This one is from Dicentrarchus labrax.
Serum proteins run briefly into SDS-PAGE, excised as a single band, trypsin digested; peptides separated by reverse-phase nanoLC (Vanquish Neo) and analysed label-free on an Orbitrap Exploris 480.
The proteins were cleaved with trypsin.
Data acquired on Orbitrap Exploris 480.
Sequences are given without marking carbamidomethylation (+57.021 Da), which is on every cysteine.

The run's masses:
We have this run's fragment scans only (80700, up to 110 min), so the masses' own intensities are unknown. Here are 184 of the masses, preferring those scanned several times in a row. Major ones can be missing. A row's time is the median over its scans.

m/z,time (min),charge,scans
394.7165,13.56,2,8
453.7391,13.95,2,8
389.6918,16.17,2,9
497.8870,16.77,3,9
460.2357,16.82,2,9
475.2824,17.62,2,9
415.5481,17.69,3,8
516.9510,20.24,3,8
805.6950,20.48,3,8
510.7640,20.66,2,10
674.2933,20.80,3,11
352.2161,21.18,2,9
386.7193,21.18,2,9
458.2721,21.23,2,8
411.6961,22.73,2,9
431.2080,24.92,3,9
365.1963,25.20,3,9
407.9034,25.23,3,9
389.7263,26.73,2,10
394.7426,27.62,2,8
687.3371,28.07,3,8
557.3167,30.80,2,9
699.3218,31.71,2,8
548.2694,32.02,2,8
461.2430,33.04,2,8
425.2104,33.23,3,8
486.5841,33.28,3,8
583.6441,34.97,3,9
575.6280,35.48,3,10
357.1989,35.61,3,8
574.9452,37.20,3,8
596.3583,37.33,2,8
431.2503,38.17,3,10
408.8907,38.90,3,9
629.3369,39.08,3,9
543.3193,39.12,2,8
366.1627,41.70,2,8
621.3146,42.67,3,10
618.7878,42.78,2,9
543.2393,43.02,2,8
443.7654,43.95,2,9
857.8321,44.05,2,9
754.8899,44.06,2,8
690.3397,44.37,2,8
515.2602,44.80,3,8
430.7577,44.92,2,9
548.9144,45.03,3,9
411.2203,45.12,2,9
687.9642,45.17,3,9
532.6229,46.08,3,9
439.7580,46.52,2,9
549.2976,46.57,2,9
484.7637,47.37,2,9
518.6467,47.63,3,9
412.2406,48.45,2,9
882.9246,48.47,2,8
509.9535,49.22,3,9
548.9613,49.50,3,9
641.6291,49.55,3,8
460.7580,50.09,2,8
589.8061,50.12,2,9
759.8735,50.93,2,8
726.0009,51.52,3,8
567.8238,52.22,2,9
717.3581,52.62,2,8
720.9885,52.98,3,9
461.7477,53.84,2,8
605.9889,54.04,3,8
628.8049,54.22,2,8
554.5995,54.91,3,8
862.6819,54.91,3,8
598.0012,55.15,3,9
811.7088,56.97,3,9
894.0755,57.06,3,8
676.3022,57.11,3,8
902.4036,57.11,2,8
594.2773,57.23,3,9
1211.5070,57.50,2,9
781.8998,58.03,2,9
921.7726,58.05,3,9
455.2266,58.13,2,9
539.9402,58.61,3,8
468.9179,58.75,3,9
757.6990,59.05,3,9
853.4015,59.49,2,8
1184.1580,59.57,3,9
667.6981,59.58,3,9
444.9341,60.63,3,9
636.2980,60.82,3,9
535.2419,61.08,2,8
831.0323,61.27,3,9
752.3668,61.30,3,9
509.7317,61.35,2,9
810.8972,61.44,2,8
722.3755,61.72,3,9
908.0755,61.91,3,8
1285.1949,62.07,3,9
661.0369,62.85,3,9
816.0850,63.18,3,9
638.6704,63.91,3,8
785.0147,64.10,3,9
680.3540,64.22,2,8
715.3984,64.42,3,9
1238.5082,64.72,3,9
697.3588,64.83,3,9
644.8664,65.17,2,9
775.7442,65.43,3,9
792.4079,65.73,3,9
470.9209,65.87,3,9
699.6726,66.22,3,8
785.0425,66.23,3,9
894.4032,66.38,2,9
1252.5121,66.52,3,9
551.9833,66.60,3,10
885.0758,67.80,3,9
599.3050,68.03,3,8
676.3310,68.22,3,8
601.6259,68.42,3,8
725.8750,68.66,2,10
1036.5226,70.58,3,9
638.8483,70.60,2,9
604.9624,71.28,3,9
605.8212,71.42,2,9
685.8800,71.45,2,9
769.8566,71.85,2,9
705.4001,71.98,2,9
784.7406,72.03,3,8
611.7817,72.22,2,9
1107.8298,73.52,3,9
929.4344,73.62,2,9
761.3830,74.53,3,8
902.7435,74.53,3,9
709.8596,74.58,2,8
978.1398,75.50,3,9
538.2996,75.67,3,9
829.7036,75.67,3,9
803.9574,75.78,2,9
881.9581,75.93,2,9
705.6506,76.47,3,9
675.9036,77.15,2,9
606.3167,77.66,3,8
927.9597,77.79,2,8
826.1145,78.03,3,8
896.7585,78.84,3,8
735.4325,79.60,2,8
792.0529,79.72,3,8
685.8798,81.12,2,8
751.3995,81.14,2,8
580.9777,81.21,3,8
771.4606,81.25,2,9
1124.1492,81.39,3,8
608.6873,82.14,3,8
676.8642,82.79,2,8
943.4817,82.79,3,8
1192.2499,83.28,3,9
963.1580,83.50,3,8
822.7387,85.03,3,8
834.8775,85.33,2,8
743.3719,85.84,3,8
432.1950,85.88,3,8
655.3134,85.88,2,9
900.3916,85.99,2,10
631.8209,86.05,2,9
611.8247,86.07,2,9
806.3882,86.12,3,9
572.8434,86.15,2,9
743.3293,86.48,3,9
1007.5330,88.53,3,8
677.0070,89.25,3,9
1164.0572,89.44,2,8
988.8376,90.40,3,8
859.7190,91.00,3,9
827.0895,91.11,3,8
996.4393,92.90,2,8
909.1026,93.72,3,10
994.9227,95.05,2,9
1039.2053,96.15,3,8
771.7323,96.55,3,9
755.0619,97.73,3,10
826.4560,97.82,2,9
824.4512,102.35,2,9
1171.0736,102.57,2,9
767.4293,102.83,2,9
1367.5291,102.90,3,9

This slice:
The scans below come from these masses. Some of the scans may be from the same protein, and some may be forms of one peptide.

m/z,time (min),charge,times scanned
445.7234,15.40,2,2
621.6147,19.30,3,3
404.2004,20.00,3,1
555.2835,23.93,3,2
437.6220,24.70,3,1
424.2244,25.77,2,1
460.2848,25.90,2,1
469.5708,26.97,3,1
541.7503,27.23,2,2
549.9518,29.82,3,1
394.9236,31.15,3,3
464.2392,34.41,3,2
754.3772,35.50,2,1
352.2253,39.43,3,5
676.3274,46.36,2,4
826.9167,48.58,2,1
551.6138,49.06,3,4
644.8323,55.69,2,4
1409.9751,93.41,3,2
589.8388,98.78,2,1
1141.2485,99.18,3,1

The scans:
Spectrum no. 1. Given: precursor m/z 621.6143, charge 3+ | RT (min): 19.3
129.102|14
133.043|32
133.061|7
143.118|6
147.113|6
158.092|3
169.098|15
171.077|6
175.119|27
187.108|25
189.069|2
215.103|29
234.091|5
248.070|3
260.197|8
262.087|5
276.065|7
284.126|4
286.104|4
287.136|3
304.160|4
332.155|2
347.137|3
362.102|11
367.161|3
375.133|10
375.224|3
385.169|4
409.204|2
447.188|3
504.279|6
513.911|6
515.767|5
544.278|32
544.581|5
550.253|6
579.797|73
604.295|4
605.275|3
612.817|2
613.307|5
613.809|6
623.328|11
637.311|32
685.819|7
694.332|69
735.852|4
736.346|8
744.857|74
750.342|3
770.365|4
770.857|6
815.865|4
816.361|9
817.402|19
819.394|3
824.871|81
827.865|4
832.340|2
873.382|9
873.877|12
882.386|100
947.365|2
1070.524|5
Best candidate: VDCTNDAGGRPSQ[+0.9840]TVER [95%]
From: Complement component C7 (c7a, A0A8C4GTQ5)
Peaks accounted for: 133.043 [C(cam) immonium]; 158.092 [y1-NH3]; 175.119 [y1]; 187.108 [a2]; 215.103 [b2]; 234.091 [internal CT-CO]; 248.070 [internal DC-CO]; 262.087 [internal CT]; 276.065 [internal DC]; 287.136 [y2-NH3]; 304.160 [y2]; 347.137 [a3]; 375.133 [b3]; 409.204 [y7++]; 504.279 [y4]; 515.767 [y9++]; 544.278 [y10++]; 550.253 [y15+++]; 579.797 [y11++]; 637.311 [y12++]; 685.819 [y13-NH3++]; 694.332 [y13++]; 735.852 [y14-H2O++]; 736.346 [y14-NH3++]; 744.857 [y14++]; 815.865 [y15-H2O++]; 816.361 [y15-NH3++]; 817.402 [y7]; 824.871 [y15++]; 873.382 [y16-H2O++]; 873.877 [y16-NH3++]; 882.386 [y16++]; 1070.524 [y10-NH3]

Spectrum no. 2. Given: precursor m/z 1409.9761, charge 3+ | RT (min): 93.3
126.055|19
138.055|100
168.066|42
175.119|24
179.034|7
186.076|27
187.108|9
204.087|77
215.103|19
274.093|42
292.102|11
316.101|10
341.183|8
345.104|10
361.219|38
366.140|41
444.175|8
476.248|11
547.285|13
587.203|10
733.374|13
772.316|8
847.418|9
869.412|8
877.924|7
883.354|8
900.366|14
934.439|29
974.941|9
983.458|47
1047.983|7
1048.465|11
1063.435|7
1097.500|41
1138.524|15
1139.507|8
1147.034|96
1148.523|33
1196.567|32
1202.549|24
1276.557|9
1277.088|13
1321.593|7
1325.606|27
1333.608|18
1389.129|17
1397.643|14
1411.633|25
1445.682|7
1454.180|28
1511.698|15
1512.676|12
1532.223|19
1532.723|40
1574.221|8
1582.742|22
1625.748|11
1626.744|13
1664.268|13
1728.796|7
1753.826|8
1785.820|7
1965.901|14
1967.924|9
Best candidate: VDVN[+0.9840]GGDNQYTGVLQNMQPTEPDKNWEVYSNWADSVR as its M+1 isotope [40%]; alternatively VDVNGGDN[+0.9840]QYTGVLQNMQPTEPDKNWEVYSNWADSVR as its M+1 isotope [35%]; alternatively VDVNGGDNQ[+0.9840]YTGVLQNMQPTEPDKNWEVYSNWADSVR as its M+1 isotope [10%]
From: Complement component C7 (c7a, A0A8C4GTQ5)
Peaks accounted for under the best match: 175.119 [y1]; 187.108 [a2]; 215.103 [b2]; 341.183 [internal PDK]; 345.104 [internal N[+0.9840]GGD]; 361.219 [y3]; 476.248 [y4]; 547.285 [y5]; 733.374 [y6]; 772.316 [b8]; 847.418 [y7]; 883.354 [b9-NH3]; 900.366 [b9]; 934.439 [y8]; 974.941 [y16-NH3++]; 983.458 [y16++]; 1047.983 [y17++]; 1063.435 [b10]; 1097.500 [y9]; 1138.524 [y19-NH3++]; 1147.034 [y19++]; 1196.567 [y10]; 1202.549 [y20-NH3++]; 1276.557 [y21++]; 1325.606 [y11]; 1333.608 [y22++]; 1389.129 [y23-NH3++]; 1397.643 [y23++]; 1445.682 [y24-NH3++]; 1454.180 [y24++]; 1511.698 [y12]; 1532.223 [y26++]; 1532.723 [y26++ isotope]; 1574.221 [y27-NH3++]; 1582.742 [y27++]; 1625.748 [y13]; 1626.744 [y13 isotope]; 1664.268 [y28++]; 1753.826 [y14]; 1965.901 [y16]

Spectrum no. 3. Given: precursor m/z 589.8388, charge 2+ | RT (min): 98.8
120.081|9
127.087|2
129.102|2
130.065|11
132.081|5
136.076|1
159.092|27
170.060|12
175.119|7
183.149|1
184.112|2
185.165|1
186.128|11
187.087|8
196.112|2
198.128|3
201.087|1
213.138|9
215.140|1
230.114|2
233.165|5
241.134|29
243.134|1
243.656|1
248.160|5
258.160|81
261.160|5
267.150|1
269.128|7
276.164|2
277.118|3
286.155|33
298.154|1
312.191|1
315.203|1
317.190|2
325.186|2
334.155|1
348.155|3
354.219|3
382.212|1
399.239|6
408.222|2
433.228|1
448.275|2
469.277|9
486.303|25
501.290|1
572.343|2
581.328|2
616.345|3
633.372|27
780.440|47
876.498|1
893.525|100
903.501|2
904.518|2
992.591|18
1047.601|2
Best candidate: WVLFFPITR [99%]
From: Complement component C7 (c7a, A0A8C4GTQ5)
Peaks accounted for: 120.081 [F immonium]; 159.092 [W immonium]; 175.119 [y1]; 215.140 [internal IT]; 233.165 [internal LF-CO]; 243.656 [y4++]; 258.160 [a2]; 261.160 [internal LF]; 276.164 [y2]; 286.155 [b2]; 312.191 [internal PIT]; 317.190 [y5++]; 382.212 [y6-NH3++]; 399.239 [b3]; 469.277 [y4-NH3]; 486.303 [y4]; 581.328 [parent-NH3++]; 616.345 [y5-NH3]; 633.372 [y5]; 780.440 [y6]; 876.498 [y7-NH3]; 893.525 [y7]; 992.591 [y8]

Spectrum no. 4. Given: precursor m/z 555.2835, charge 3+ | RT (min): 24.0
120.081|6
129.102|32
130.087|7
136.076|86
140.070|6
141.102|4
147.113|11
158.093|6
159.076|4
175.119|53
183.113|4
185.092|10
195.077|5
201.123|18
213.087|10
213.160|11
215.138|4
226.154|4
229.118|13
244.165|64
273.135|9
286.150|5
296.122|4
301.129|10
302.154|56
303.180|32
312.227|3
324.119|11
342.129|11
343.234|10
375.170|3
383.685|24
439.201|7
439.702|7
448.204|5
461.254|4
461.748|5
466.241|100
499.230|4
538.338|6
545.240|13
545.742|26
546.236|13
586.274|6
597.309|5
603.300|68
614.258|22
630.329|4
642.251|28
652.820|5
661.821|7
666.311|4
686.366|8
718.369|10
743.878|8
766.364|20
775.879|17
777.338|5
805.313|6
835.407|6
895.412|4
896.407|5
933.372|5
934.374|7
Best candidate: IDIETEKHM[+15.9949]FKEK [90%]
From: Complement component C7 (c7a, A0A8C4GTQ5)
Peaks accounted for: 120.081 [F immonium]; 129.102 [y1-H2O]; 130.087 [y1-NH3]; 147.113 [y1]; 201.123 [a2]; 229.118 [b2]; 597.309 [y9++]; 652.820 [y10-H2O++]; 661.821 [y10++]; 686.366 [y11-CH4SO++]; 718.369 [y11++]; 743.878 [y12-CH4SO++]; 775.879 [y12++]; 835.407 [y6]

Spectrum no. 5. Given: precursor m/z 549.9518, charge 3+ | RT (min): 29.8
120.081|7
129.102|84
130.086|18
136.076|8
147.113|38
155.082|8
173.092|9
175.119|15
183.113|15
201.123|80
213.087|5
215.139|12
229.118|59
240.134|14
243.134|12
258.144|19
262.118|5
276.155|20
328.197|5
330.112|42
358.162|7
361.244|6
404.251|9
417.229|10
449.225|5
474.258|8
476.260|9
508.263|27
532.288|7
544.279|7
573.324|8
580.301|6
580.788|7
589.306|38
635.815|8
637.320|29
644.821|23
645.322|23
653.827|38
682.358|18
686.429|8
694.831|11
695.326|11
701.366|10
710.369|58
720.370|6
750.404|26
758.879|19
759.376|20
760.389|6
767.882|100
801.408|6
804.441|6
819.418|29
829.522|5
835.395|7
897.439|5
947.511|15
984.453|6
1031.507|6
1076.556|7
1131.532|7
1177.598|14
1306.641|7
Against scan 4, this peptide measures about 16.00 Da lighter. The peaks in common include scan 4's b2 and y1. Shifted by that mass, divided by the ion's charge: scan 4's y6 to 819.418, y9++ to 589.306, y10++ to 653.827, y11++ to 710.369, y12++ to 767.882.
Best candidate: IDIETEKHMFKEK [99%]
From: Complement component C7 (c7a, A0A8C4GTQ5)
Peaks accounted for: 120.081 [F immonium]; 129.102 [y1-H2O]; 130.086 [y1-NH3]; 147.113 [y1]; 201.123 [a2]; 215.139 [internal IE-CO]; 229.118 [b2]; 243.134 [internal IE]; 258.144 [y2-H2O]; 276.155 [y2]; 358.162 [internal DIE]; 404.251 [y3]; 474.258 [y7++]; 544.279 [parent-NH3+++]; 580.301 [y9-H2O++]; 580.788 [y9-NH3++]; 589.306 [y9++]; 644.821 [y10-H2O++]; 645.322 [y10-H2O++ isotope]; 653.827 [y10++]; 682.358 [y5]; 701.366 [y11-H2O++]; 710.369 [y11++]; 758.879 [y12-H2O++]; 759.376 [y12-NH3++]; 767.882 [y12++]; 801.408 [y6-H2O]; 819.418 [y6]; 947.511 [y7]; 1076.556 [y8]; 1177.598 [y9]; 1306.641 [y10]
Probably co-isolated: EAM[+15.9949]LEM[+15.9949]TLK [z=2] - 361.244 [y3]; 637.320 [y5]; 750.404 [y6]; 897.439 [y7]

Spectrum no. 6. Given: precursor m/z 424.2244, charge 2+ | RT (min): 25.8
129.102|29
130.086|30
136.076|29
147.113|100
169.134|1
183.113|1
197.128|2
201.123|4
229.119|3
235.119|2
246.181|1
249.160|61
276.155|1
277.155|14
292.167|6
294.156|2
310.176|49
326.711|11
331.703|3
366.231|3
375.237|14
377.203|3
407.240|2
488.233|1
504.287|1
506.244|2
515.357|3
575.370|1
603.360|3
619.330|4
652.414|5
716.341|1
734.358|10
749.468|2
Compared with scan 5, this peptide measures about 800.40 Da lighter. Shared peaks include that scan's b2, y1 and y2. Moved by the same mass: that scan's y9 to 377.203 (y3 here), y10 to 506.244 (y4 here).
Best candidate: IDIETEK [95%]
From: Complement component C7 (c7a, A0A8C4GTQ5)
Peaks accounted for: 129.102 [y1-H2O]; 130.086 [y1-NH3]; 147.113 [y1]; 201.123 [a2]; 229.119 [b2]; 276.155 [y2]; 377.203 [y3]; 488.233 [y4-H2O]; 506.244 [y4]; 619.330 [y5]; 716.341 [y6-H2O]; 734.358 [y6]

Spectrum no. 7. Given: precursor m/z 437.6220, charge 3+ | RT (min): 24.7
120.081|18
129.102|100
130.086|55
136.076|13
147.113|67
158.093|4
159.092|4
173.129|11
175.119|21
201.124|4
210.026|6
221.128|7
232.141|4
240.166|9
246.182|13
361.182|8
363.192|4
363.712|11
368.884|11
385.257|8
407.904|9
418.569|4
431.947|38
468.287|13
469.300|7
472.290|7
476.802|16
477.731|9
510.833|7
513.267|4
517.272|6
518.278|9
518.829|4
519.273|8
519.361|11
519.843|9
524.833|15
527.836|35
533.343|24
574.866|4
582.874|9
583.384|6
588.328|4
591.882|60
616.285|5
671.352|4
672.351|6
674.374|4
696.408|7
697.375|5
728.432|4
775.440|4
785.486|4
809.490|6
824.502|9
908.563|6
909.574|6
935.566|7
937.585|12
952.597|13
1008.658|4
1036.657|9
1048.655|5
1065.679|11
Best candidate: KKLRPLSELVK [99%]
From: Complement component C7 (c7a, A0A8C4GTQ5)
Peaks accounted for: 129.102 [b2++]; 130.086 [y1-NH3]; 147.113 [y1]; 173.129 [internal LS-CO]; 201.124 [internal LS]; 246.182 [y2]; 431.947 [parent-NH3+++]; 468.287 [b8-NH3++]; 476.802 [b8++]; 518.829 [y9-H2O++]; 524.833 [b9-NH3++]; 527.836 [y9++]; 533.343 [b9++]; 582.874 [b10++]; 591.882 [y10++]; 935.566 [b8-NH3]; 952.597 [b8]; 1036.657 [y9-H2O]; 1048.655 [b9-NH3]; 1065.679 [b9]

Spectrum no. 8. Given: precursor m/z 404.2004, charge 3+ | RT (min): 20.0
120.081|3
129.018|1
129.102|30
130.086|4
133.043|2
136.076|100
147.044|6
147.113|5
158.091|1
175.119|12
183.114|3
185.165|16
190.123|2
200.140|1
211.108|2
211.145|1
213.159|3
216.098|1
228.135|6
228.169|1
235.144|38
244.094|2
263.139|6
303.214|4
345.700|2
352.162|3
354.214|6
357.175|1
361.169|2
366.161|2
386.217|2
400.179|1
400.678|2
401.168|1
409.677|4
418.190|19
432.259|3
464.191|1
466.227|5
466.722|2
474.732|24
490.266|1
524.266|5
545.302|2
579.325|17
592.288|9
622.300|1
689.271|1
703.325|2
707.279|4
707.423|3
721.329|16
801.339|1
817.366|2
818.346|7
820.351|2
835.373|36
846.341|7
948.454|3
Best candidate: YVINECERK [99%]
From: Complement component C7 (c7a, A0A8C4GTQ5)
Peaks accounted for: 129.102 [y1-H2O]; 130.086 [y1-NH3]; 133.043 [C(cam) immonium]; 136.076 [Y immonium]; 147.113 [y1]; 185.165 [internal VI-CO]; 200.140 [internal IN-CO]; 213.159 [internal VI]; 216.098 [internal NE-CO]; 228.135 [internal IN]; 235.144 [a2]; 244.094 [internal NE]; 263.139 [b2]; 303.214 [y2]; 352.162 [y5-H2O++]; 357.175 [internal INE]; 361.169 [y5++]; 409.677 [y6-NH3++]; 418.190 [y6++]; 432.259 [y3]; 474.732 [y7++]; 490.266 [b4]; 524.266 [y8++]; 592.288 [y4]; 703.325 [y5-H2O]; 721.329 [y5]; 817.366 [y6-H2O]; 818.346 [y6-NH3]; 835.373 [y6]; 948.454 [y7]

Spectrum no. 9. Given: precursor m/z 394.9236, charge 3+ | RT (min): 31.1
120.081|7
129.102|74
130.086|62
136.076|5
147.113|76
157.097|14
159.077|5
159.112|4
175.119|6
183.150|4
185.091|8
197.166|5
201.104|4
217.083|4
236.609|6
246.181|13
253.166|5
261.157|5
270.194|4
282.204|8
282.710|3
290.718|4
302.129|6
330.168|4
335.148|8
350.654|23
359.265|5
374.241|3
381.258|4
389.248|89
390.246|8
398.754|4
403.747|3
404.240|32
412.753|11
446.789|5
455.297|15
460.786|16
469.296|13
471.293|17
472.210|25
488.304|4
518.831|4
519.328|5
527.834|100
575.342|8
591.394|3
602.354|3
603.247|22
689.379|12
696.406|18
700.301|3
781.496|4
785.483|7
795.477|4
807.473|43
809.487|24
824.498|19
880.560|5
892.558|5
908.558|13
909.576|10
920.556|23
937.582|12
Relative to scan 7, this peptide measures about 128.10 Da lighter. Shared peaks include scan 7's y1, y2 and y9++. Shifted by that mass, divided by the ion's charge: that scan's b8 to 824.498 (b7 here), b8++ to 412.753 (b7++ here), b9 to 937.582 (b8 here), b9++ to 469.296 (b8++ here), b10++ to 518.831 (b9++ here).
Best candidate: KLRPLSELVK [99%]
From: Complement component C7 (c7a, A0A8C4GTQ5)
Peaks accounted for: 129.102 [y1-H2O]; 130.086 [y1-NH3]; 147.113 [y1]; 217.083 [internal SE]; 246.181 [y2]; 270.194 [internal LR]; 330.168 [internal LSE]; 359.265 [y3]; 381.258 [b3-NH3]; 389.248 [parent-NH3+++]; 403.747 [b7-H2O++]; 404.240 [b7-NH3++]; 412.753 [b7++]; 460.786 [b8-NH3++]; 469.296 [b8++]; 471.293 [y8++]; 488.304 [y4]; 518.831 [b9++]; 527.834 [y9++]; 575.342 [y5]; 591.394 [b5-NH3]; 785.483 [y7]; 807.473 [b7-NH3]; 824.498 [b7]; 920.556 [b8-NH3]; 937.582 [b8]

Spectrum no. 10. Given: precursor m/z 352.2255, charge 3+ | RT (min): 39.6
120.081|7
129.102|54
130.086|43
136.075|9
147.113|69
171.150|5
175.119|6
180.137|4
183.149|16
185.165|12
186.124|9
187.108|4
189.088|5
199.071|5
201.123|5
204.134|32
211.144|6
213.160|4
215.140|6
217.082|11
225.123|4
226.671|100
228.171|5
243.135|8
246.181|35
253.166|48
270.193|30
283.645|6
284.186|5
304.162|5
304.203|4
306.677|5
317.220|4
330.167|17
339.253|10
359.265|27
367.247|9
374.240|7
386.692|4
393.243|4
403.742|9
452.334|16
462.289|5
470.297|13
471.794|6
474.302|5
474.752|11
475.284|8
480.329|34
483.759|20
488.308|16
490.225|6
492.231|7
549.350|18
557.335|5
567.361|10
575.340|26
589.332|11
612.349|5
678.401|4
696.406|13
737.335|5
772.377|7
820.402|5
Against scan 9, the neutral mass is about 128.09 Da lighter. Recurring here: scan 9's y1, y2, y3, y4 and y5. Moved by the same mass: that scan's b7 to 696.406 (b6 here).
Best candidate: LRPLSELVK [99%]
From: Complement component C7 (c7a, A0A8C4GTQ5)
Peaks accounted for: 129.102 [y1-H2O]; 130.086 [y1-NH3]; 147.113 [y1]; 175.119 [b3-H2O++]; 180.137 [y3++]; 183.149 [internal PL-CO]; 185.165 [internal LV-CO]; 189.088 [internal SE-CO]; 199.071 [internal SE-H2O]; 201.123 [internal LS]; 211.144 [internal PL]; 213.160 [internal LV]; 215.140 [internal EL-CO]; 217.082 [internal SE]; 225.123 [internal EL-H2O]; 228.171 [y2-H2O]; 243.135 [internal EL]; 246.181 [y2]; 253.166 [b2-NH3]; 270.193 [b2]; 284.186 [b5++]; 330.167 [internal LSE]; 339.253 [a3]; 359.265 [y3]; 367.247 [b3]; 393.243 [y7++]; 452.334 [a4]; 462.289 [y8-H2O++]; 470.297 [y4-H2O]; 480.329 [b4]; 488.308 [y4]; 549.350 [b5-H2O]; 557.335 [y5-H2O]; 567.361 [b5]; 575.340 [y5]; 696.406 [b6]

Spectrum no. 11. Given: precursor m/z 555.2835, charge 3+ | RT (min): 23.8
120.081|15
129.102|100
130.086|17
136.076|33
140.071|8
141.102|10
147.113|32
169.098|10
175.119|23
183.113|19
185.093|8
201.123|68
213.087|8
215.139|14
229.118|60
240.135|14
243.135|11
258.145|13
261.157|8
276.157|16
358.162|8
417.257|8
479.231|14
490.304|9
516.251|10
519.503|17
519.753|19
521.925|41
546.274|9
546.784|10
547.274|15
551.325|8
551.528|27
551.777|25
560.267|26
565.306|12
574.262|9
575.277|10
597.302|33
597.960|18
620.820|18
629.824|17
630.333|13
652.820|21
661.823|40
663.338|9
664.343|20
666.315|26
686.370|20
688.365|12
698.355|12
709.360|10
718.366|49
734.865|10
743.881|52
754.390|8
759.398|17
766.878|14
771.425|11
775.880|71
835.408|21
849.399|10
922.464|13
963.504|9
The same precursor as scan 4 and at about the same time. Shared peaks include scan 4's b2, y1, y6, y9++, y10++, y11++ and y12++.
Best candidate: IDIETEKHM[+15.9949]FKEK [99%]
From: Complement component C7 (c7a, A0A8C4GTQ5)
Peaks accounted for: 120.081 [F immonium]; 129.102 [y1-H2O]; 130.086 [y1-NH3]; 147.113 [y1]; 201.123 [a2]; 229.118 [b2]; 258.145 [y2-H2O]; 276.157 [y2]; 358.162 [internal DIE]; 546.784 [y8++]; 551.325 [y4]; 560.267 [internal KHM[+15.9949]F]; 565.306 [y9-CH4SO++]; 597.302 [y9++]; 629.824 [y10-CH4SO++]; 652.820 [y10-H2O++]; 661.823 [y10++]; 686.370 [y11-CH4SO++]; 698.355 [y5]; 709.360 [y11-H2O++]; 718.366 [y11++]; 743.881 [y12-CH4SO++]; 766.878 [y12-H2O++]; 775.880 [y12++]; 835.408 [y6]; 963.504 [y7]

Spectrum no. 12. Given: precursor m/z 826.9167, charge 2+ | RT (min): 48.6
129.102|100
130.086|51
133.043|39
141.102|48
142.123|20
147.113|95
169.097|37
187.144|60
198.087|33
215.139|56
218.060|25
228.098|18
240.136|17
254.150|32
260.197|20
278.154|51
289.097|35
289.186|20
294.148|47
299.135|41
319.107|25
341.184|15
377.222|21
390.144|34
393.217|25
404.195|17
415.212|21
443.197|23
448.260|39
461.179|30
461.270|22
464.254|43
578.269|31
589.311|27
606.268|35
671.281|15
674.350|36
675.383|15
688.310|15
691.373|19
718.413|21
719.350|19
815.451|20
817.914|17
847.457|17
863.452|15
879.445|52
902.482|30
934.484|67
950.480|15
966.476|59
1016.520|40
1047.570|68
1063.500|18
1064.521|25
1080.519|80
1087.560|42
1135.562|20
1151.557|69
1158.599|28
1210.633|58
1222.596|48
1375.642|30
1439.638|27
Best candidate: FGTHYLSEGSLGGSLK [99%]
From: Complement component C7 (c7a, A0A8C4GTQ5)
Peaks accounted for: 129.102 [y1-H2O]; 130.086 [y1-NH3]; 147.113 [y1]; 260.197 [y2]; 278.154 [a3]; 461.270 [y5]; 578.269 [a5]; 606.268 [b5]; 674.350 [y13++]; 718.413 [y8]; 719.350 [b6]; 817.914 [parent-H2O++]; 847.457 [y9]; 934.484 [y10]; 1047.570 [y11]; 1210.633 [y12]; 1375.642 [b14-H2O]
Probably co-isolated: ITGCAANSGMNIAVM[+15.9949]K [z=2] - 215.139 [b2]; 294.148 [y2]; 393.217 [y3]; 464.254 [y4]; 688.310 [b7]; 879.445 [y8]; 966.476 [y9]; 1080.519 [y10]; 1151.557 [y11]; 1222.596 [y12]; 1439.638 [y14]

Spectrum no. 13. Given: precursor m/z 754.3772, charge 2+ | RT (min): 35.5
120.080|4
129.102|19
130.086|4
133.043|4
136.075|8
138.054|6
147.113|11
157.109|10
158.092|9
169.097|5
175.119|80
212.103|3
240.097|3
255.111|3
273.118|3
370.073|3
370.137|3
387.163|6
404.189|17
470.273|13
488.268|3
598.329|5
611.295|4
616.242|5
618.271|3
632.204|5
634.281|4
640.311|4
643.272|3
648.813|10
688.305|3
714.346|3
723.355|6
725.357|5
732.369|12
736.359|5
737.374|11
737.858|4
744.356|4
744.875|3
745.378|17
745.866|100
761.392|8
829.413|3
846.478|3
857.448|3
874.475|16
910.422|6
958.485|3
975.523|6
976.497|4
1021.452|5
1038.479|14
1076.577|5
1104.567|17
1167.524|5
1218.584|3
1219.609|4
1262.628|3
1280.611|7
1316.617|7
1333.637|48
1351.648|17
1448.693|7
Best candidate: RAIEQYLTENDR [99%]
From: Complement component C7 (c7a, A0A8C4GTQ5)
Peaks accounted for: 136.075 [Y immonium]; 157.109 [y1-H2O]; 158.092 [y1-NH3]; 175.119 [y1]; 273.118 [y2-NH3]; 387.163 [y3-NH3]; 404.189 [y3]; 470.273 [b4]; 488.268 [b8++]; 598.329 [b5]; 634.281 [y5]; 744.356 [b6-NH3]; 745.378 [parent-H2O++]; 745.866 [parent-NH3++]; 761.392 [b6]; 846.478 [a7]; 857.448 [b7-NH3]; 874.475 [b7]; 910.422 [y7]; 958.485 [b8-NH3]; 975.523 [b8]; 1021.452 [y8-NH3]; 1038.479 [y8]; 1076.577 [a9]; 1104.567 [b9]; 1167.524 [y9]; 1280.611 [y10]; 1316.617 [b11-NH3]; 1333.637 [b11]; 1351.648 [y11]

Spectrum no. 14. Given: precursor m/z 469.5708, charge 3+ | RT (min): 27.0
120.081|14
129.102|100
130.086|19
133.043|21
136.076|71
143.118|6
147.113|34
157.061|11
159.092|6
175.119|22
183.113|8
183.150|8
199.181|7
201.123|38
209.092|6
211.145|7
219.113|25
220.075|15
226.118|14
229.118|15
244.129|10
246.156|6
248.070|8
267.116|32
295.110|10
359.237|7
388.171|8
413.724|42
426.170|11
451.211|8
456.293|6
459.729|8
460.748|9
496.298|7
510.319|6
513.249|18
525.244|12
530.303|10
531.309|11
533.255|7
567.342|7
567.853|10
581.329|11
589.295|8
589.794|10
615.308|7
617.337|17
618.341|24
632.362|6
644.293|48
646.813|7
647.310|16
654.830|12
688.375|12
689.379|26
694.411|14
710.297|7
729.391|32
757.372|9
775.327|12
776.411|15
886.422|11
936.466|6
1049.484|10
Compared with scan 4, the neutral mass is about 257.14 Da lighter. Recurring here: that scan's b2 and y1. Shifted by that mass, divided by the ion's charge: that scan's y10++ to 533.255 (y8++ here), y11++ to 589.794 (y9++ here), y12++ to 647.310 (y10++ here).
Best candidate: IDIETEKHM[+15.9949]FK [99%]
From: Complement component C7 (c7a, A0A8C4GTQ5)
Peaks accounted for: 120.081 [F immonium]; 129.102 [y1-H2O]; 130.086 [y1-NH3]; 147.113 [y1]; 201.123 [a2]; 229.118 [b2]; 459.729 [y7-H2O++]; 533.255 [y8++]; 589.794 [y9++]; 615.308 [y10-CH4SO++]; 647.310 [y10++]; 936.466 [y7]

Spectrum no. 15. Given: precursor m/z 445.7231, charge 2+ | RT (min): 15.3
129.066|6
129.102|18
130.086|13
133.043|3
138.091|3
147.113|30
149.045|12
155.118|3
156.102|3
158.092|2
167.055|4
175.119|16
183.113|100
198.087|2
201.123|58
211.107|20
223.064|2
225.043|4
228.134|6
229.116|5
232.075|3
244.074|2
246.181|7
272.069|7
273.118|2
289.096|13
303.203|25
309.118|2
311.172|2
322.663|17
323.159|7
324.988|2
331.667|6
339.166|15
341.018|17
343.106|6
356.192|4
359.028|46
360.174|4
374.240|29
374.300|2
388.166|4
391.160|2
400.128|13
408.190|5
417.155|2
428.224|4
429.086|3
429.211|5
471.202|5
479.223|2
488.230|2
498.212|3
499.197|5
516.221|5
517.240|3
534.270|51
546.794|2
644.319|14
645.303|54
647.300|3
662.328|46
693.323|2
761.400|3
Best candidate: EVQCAGVK [99%]
From: Complement component C7 (c7a, A0A8C4GTQ5)
Peaks accounted for: 129.066 [internal AG]; 129.102 [y1-H2O]; 130.086 [y1-NH3]; 133.043 [C(cam) immonium]; 147.113 [y1]; 201.123 [a2]; 211.107 [b2-H2O]; 228.134 [internal VQ]; 229.116 [b2]; 232.075 [internal CA]; 246.181 [y2]; 289.096 [internal QC]; 303.203 [y3]; 331.667 [y6++]; 339.166 [b3-H2O]; 374.240 [y4]; 388.166 [internal VQC]; 417.155 [internal QCAG]; 499.197 [b4-H2O]; 517.240 [y5-NH3]; 534.270 [y5]; 645.303 [y6-NH3]; 662.328 [y6]; 761.400 [y7]

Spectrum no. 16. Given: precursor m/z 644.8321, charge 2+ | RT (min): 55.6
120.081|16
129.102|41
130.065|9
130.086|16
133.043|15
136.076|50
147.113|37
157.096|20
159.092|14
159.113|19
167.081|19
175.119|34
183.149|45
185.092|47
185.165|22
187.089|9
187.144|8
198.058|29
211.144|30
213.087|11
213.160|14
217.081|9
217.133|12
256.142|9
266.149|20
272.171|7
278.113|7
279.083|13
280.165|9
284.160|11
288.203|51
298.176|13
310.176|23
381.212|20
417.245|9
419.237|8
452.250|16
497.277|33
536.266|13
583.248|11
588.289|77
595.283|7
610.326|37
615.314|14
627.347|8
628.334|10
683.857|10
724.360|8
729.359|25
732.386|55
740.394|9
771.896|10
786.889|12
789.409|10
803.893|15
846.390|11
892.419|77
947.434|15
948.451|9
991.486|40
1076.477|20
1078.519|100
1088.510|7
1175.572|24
Best candidate: LPSVYNYAAYK [99%]
From: Complement component C7 (c7a, A0A8C4GTQ5)
Peaks accounted for: 129.102 [y1-H2O]; 130.086 [y1-NH3]; 136.076 [Y immonium]; 147.113 [y1]; 157.096 [internal PS-CO]; 167.081 [internal PS-H2O]; 183.149 [a2]; 185.092 [internal PS]; 211.144 [b2]; 266.149 [internal PSV-H2O]; 278.113 [internal YN]; 280.165 [b3-H2O]; 284.160 [internal PSV]; 298.176 [b3]; 310.176 [y2]; 381.212 [y3]; 452.250 [y4]; 588.289 [y10++]; 615.314 [y5]; 729.359 [y6]; 892.419 [y7]; 991.486 [y8]; 1078.519 [y9]; 1175.572 [y10]

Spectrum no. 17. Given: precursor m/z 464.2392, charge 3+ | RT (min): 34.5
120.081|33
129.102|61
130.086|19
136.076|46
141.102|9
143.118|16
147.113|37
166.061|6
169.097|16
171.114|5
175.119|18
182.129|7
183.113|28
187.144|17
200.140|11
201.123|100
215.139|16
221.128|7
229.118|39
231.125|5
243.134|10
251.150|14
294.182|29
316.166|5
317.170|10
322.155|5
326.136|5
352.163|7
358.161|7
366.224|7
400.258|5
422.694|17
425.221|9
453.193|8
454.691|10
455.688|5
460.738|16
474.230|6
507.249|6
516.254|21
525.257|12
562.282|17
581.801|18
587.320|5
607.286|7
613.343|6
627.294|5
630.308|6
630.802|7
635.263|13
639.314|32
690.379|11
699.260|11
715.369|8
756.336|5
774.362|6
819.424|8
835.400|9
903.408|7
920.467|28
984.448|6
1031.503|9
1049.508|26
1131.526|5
Relative to scan 14, this peptide measures about 15.99 Da lighter. Recurring here: that scan's b2 and y1. Moved by the same mass, divided by the ion's charge: scan 14's y7 to 920.467, y8++ to 525.257, y9++ to 581.801, y10++ to 639.314.
Best candidate: IDIETEKHMFK [99%]
From: Complement component C7 (c7a, A0A8C4GTQ5)
Peaks accounted for: 120.081 [F immonium]; 129.102 [y1-H2O]; 130.086 [y1-NH3]; 147.113 [y1]; 201.123 [a2]; 215.139 [internal IE-CO]; 229.118 [b2]; 243.134 [internal IE]; 294.182 [y2]; 358.161 [internal DIE]; 425.221 [y3]; 460.738 [y7++]; 516.254 [y8-H2O++]; 525.257 [y8++]; 562.282 [y4]; 581.801 [y9++]; 630.308 [y10-H2O++]; 630.802 [y10-NH3++]; 639.314 [y10++]; 690.379 [y5]; 819.424 [y6]; 920.467 [y7]; 1031.503 [y8-H2O]; 1049.508 [y8]

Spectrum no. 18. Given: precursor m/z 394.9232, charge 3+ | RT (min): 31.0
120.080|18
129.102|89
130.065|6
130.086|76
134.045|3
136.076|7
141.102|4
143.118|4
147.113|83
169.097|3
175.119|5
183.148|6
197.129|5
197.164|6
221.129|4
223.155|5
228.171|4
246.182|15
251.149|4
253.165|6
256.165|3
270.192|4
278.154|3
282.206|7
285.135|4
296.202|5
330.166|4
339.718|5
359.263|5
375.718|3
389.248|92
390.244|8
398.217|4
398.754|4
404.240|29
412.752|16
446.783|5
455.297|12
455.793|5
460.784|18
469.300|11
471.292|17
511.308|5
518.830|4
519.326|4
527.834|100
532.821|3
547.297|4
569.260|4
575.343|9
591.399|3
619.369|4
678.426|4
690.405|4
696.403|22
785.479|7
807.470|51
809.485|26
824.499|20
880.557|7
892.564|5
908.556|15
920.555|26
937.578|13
Same precursor as scan 9 and at about the same time. Recurring here: scan 9's b9++, y1, y2, y3, y5, y7, y8++ and y9++.
Best candidate: KLRPLSELVK [99%]
From: Complement component C7 (c7a, A0A8C4GTQ5)
Peaks accounted for: 129.102 [y1-H2O]; 130.086 [y1-NH3]; 147.113 [y1]; 228.171 [y2-H2O]; 246.182 [y2]; 270.192 [internal LR]; 296.202 [b5-NH3++]; 330.166 [internal LSE]; 339.718 [b6-NH3++]; 359.263 [y3]; 389.248 [parent-NH3+++]; 404.240 [b7-NH3++]; 412.752 [b7++]; 460.784 [b8-NH3++]; 469.300 [b8++]; 471.292 [y8++]; 518.830 [b9++]; 519.326 [y9-NH3++]; 527.834 [y9++]; 575.343 [y5]; 591.399 [b5-NH3]; 678.426 [b6-NH3]; 785.479 [y7]; 807.470 [b7-NH3]; 824.499 [b7]; 920.555 [b8-NH3]; 937.578 [b8]

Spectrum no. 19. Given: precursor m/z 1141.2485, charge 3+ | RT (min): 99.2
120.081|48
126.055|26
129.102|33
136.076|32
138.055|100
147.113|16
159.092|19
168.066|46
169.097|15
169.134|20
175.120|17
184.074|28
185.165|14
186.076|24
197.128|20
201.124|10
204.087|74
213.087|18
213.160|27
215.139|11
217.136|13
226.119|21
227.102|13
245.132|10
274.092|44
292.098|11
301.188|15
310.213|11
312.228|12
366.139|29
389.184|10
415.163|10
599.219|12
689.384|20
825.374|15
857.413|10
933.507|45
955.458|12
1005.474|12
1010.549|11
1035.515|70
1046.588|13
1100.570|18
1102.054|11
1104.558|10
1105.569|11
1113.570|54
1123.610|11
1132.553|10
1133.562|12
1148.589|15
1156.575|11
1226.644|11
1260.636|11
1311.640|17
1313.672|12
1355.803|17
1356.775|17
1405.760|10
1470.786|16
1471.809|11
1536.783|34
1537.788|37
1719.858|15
Best candidate: VLVLNNDIEIAQFQSNSPQYLPISEEFWK [90%]
From: Complement component C7 (c7a, A0A8C4GTQ5)
Peaks accounted for: 120.081 [F immonium]; 129.102 [y1-H2O]; 136.076 [Y immonium]; 147.113 [y1]; 159.092 [W immonium]; 185.165 [a2]; 213.160 [b2]; 312.228 [b3]; 389.184 [internal PQY]; 825.374 [y6]; 1010.549 [b9]; 1035.515 [y8]; 1148.589 [y9]; 1311.640 [y10]; 1536.783 [y12]; 1537.788 [y12 isotope]; 1719.858 [y14-H2O]

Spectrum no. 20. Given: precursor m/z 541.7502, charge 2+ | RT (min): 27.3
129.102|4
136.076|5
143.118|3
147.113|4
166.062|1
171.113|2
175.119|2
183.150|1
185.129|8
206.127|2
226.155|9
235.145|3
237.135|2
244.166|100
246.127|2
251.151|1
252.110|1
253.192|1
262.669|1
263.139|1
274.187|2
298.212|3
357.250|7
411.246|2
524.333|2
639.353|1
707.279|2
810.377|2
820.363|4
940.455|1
Relative to scan 8, this peptide measures about 128.09 Da lighter. Recurring here: that scan's b2. Moved by the same mass: that scan's y2 to 175.119 (y1 here), y6 to 707.279 (y5 here), y7 to 820.363 (y6 here).
Best candidate: YVINECER [90%]
From: Complement component C7 (c7a, A0A8C4GTQ5)
Peaks accounted for: 136.076 [Y immonium]; 175.119 [y1]; 235.145 [a2]; 263.139 [b2]; 707.279 [y5]; 820.363 [y6]

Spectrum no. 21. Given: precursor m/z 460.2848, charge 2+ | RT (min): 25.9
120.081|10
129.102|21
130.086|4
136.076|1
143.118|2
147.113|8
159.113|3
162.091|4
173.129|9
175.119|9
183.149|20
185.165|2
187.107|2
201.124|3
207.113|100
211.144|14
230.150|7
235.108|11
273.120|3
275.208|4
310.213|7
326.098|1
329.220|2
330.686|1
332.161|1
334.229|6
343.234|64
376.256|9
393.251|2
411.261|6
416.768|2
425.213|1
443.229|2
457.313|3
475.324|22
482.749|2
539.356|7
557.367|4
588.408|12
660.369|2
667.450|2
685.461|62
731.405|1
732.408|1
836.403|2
Best candidate: SFPIVTKK [99%]
From: Complement component C7 (c7a, A0A8C4GTQ5)
Peaks accounted for: 120.081 [F immonium]; 129.102 [y1-H2O]; 130.086 [y1-NH3]; 147.113 [y1]; 173.129 [internal VT-CO]; 183.149 [internal PI-CO]; 201.124 [internal VT]; 207.113 [a2]; 211.144 [internal PI]; 230.150 [internal TK]; 235.108 [b2]; 275.208 [y2]; 310.213 [internal PIV]; 329.220 [internal VTK]; 332.161 [b3]; 334.229 [y6-H2O++]; 343.234 [y6++]; 376.256 [y3]; 411.261 [internal PIVT]; 416.768 [y7++]; 457.313 [y4-H2O]; 475.324 [y4]; 539.356 [internal PIVTK]; 588.408 [y5]; 667.450 [y6-H2O]; 685.461 [y6]

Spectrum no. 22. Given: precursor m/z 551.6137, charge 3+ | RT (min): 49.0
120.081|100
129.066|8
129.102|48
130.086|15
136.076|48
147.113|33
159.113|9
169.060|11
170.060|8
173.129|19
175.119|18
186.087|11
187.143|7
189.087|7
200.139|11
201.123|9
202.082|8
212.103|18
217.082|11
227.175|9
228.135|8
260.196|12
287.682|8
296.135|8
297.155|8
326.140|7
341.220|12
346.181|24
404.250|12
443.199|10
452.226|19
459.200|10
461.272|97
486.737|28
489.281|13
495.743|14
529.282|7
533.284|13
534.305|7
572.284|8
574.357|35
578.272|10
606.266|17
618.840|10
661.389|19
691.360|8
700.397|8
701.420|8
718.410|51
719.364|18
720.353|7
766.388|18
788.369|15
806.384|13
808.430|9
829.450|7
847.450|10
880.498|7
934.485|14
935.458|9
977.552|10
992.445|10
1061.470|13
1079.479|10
Same neutral mass as scan 12, at another charge and at about the same time. The peaks in common include scan 12's b5, y1, y2, y5, y8, y9 and y10.
Best candidate: FGTHYLSEGSLGGSLK [99%]
From: Complement component C7 (c7a, A0A8C4GTQ5)
Peaks accounted for: 120.081 [F immonium]; 129.102 [y1-H2O]; 130.086 [y1-NH3]; 136.076 [Y immonium]; 147.113 [y1]; 173.129 [internal LS-CO]; 189.087 [internal SE-CO]; 201.123 [internal LS]; 202.082 [internal GGS]; 217.082 [internal SE]; 228.135 [internal LGG]; 260.196 [y2]; 287.682 [y6++]; 296.135 [internal GTH]; 404.250 [y4]; 459.200 [internal GTHY]; 461.272 [y5]; 574.357 [y6]; 578.272 [a5]; 606.266 [b5]; 661.389 [y7]; 700.397 [y8-H2O]; 718.410 [y8]; 788.369 [b7-H2O]; 806.384 [b7]; 847.450 [y9]; 934.485 [y10]; 992.445 [b9]; 1061.470 [b10-H2O]; 1079.479 [b10]

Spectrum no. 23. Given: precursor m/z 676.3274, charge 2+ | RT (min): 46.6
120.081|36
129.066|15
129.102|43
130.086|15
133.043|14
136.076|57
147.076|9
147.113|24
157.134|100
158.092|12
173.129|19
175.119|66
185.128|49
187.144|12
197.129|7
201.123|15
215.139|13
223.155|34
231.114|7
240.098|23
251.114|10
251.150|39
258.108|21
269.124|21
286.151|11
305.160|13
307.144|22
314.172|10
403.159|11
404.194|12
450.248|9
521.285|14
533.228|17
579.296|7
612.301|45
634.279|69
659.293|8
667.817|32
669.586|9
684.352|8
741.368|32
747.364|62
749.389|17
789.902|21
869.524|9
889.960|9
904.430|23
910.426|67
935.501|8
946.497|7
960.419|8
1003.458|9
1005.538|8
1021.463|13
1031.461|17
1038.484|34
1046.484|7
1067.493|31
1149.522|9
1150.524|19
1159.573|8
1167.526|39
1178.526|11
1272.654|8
Compared with scan 13, this peptide measures about 156.10 Da lighter. The peaks in common include that scan's y1, y5, y7, y8 and y9. Shifted by that mass: that scan's b4 to 314.172 (b3 here).
Best candidate: AIEQYLTENDR [99%]
From: Complement component C7 (c7a, A0A8C4GTQ5)
Peaks accounted for: 136.076 [Y immonium]; 157.134 [a2]; 158.092 [y1-NH3]; 175.119 [y1]; 185.128 [b2]; 187.144 [internal LT-CO]; 197.129 [internal LT-H2O]; 215.139 [internal LT]; 240.098 [internal EQ-H2O]; 258.108 [internal EQ]; 314.172 [b3]; 533.228 [y4]; 634.279 [y5]; 667.817 [parent-NH3++]; 747.364 [y6]; 910.426 [y7]; 1021.463 [y8-NH3]; 1038.484 [y8]; 1149.522 [y9-H2O]; 1167.526 [y9]

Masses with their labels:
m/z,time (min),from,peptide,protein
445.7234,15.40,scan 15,EVQCAGVK,c7a
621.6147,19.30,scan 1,VDCTNDAGGRPSQ[+0.9840]TVER,c7a
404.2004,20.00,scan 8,YVINECERK,c7a
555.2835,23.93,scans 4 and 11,IDIETEKHM[+15.9949]FKEK,c7a
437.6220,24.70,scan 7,KKLRPLSELVK,c7a
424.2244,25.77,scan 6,IDIETEK,c7a
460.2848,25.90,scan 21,SFPIVTKK,c7a
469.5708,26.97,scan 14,IDIETEKHM[+15.9949]FK,c7a
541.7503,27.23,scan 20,YVINECER,c7a
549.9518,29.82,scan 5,IDIETEKHMFKEK,c7a
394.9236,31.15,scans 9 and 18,KLRPLSELVK,c7a
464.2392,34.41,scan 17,IDIETEKHMFK,c7a
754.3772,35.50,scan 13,RAIEQYLTENDR,c7a
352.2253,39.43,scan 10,LRPLSELVK,c7a
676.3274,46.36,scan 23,AIEQYLTENDR,c7a
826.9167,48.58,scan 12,FGTHYLSEGSLGGSLK,c7a
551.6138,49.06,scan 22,FGTHYLSEGSLGGSLK,c7a
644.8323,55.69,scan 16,LPSVYNYAAYK,c7a
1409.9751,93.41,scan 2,VDVN[+0.9840]GGDNQYTGVLQNMQPTEPDKNWEVYSNWADSVR as its M+1 isotope (uncertain),c7a
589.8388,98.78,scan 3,WVLFFPITR,c7a
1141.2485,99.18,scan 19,VLVLNNDIEIAQFQSNSPQYLPISEEFWK,c7a

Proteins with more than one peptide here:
- Scans 1, 2, 3, 4, 5, 6, 7, 8, 9, 10, 11, 12, 13, 14, 15, 16, 17, 18, 19, 20, 21, 22 and 23: 18 peptides of Complement component C7 (c7a, A0A8C4GTQ5). These scans cover residues 243-271, 276-286, 292-307, 312-333, 336-361, 371-433 and 439-450 of its 841 residues.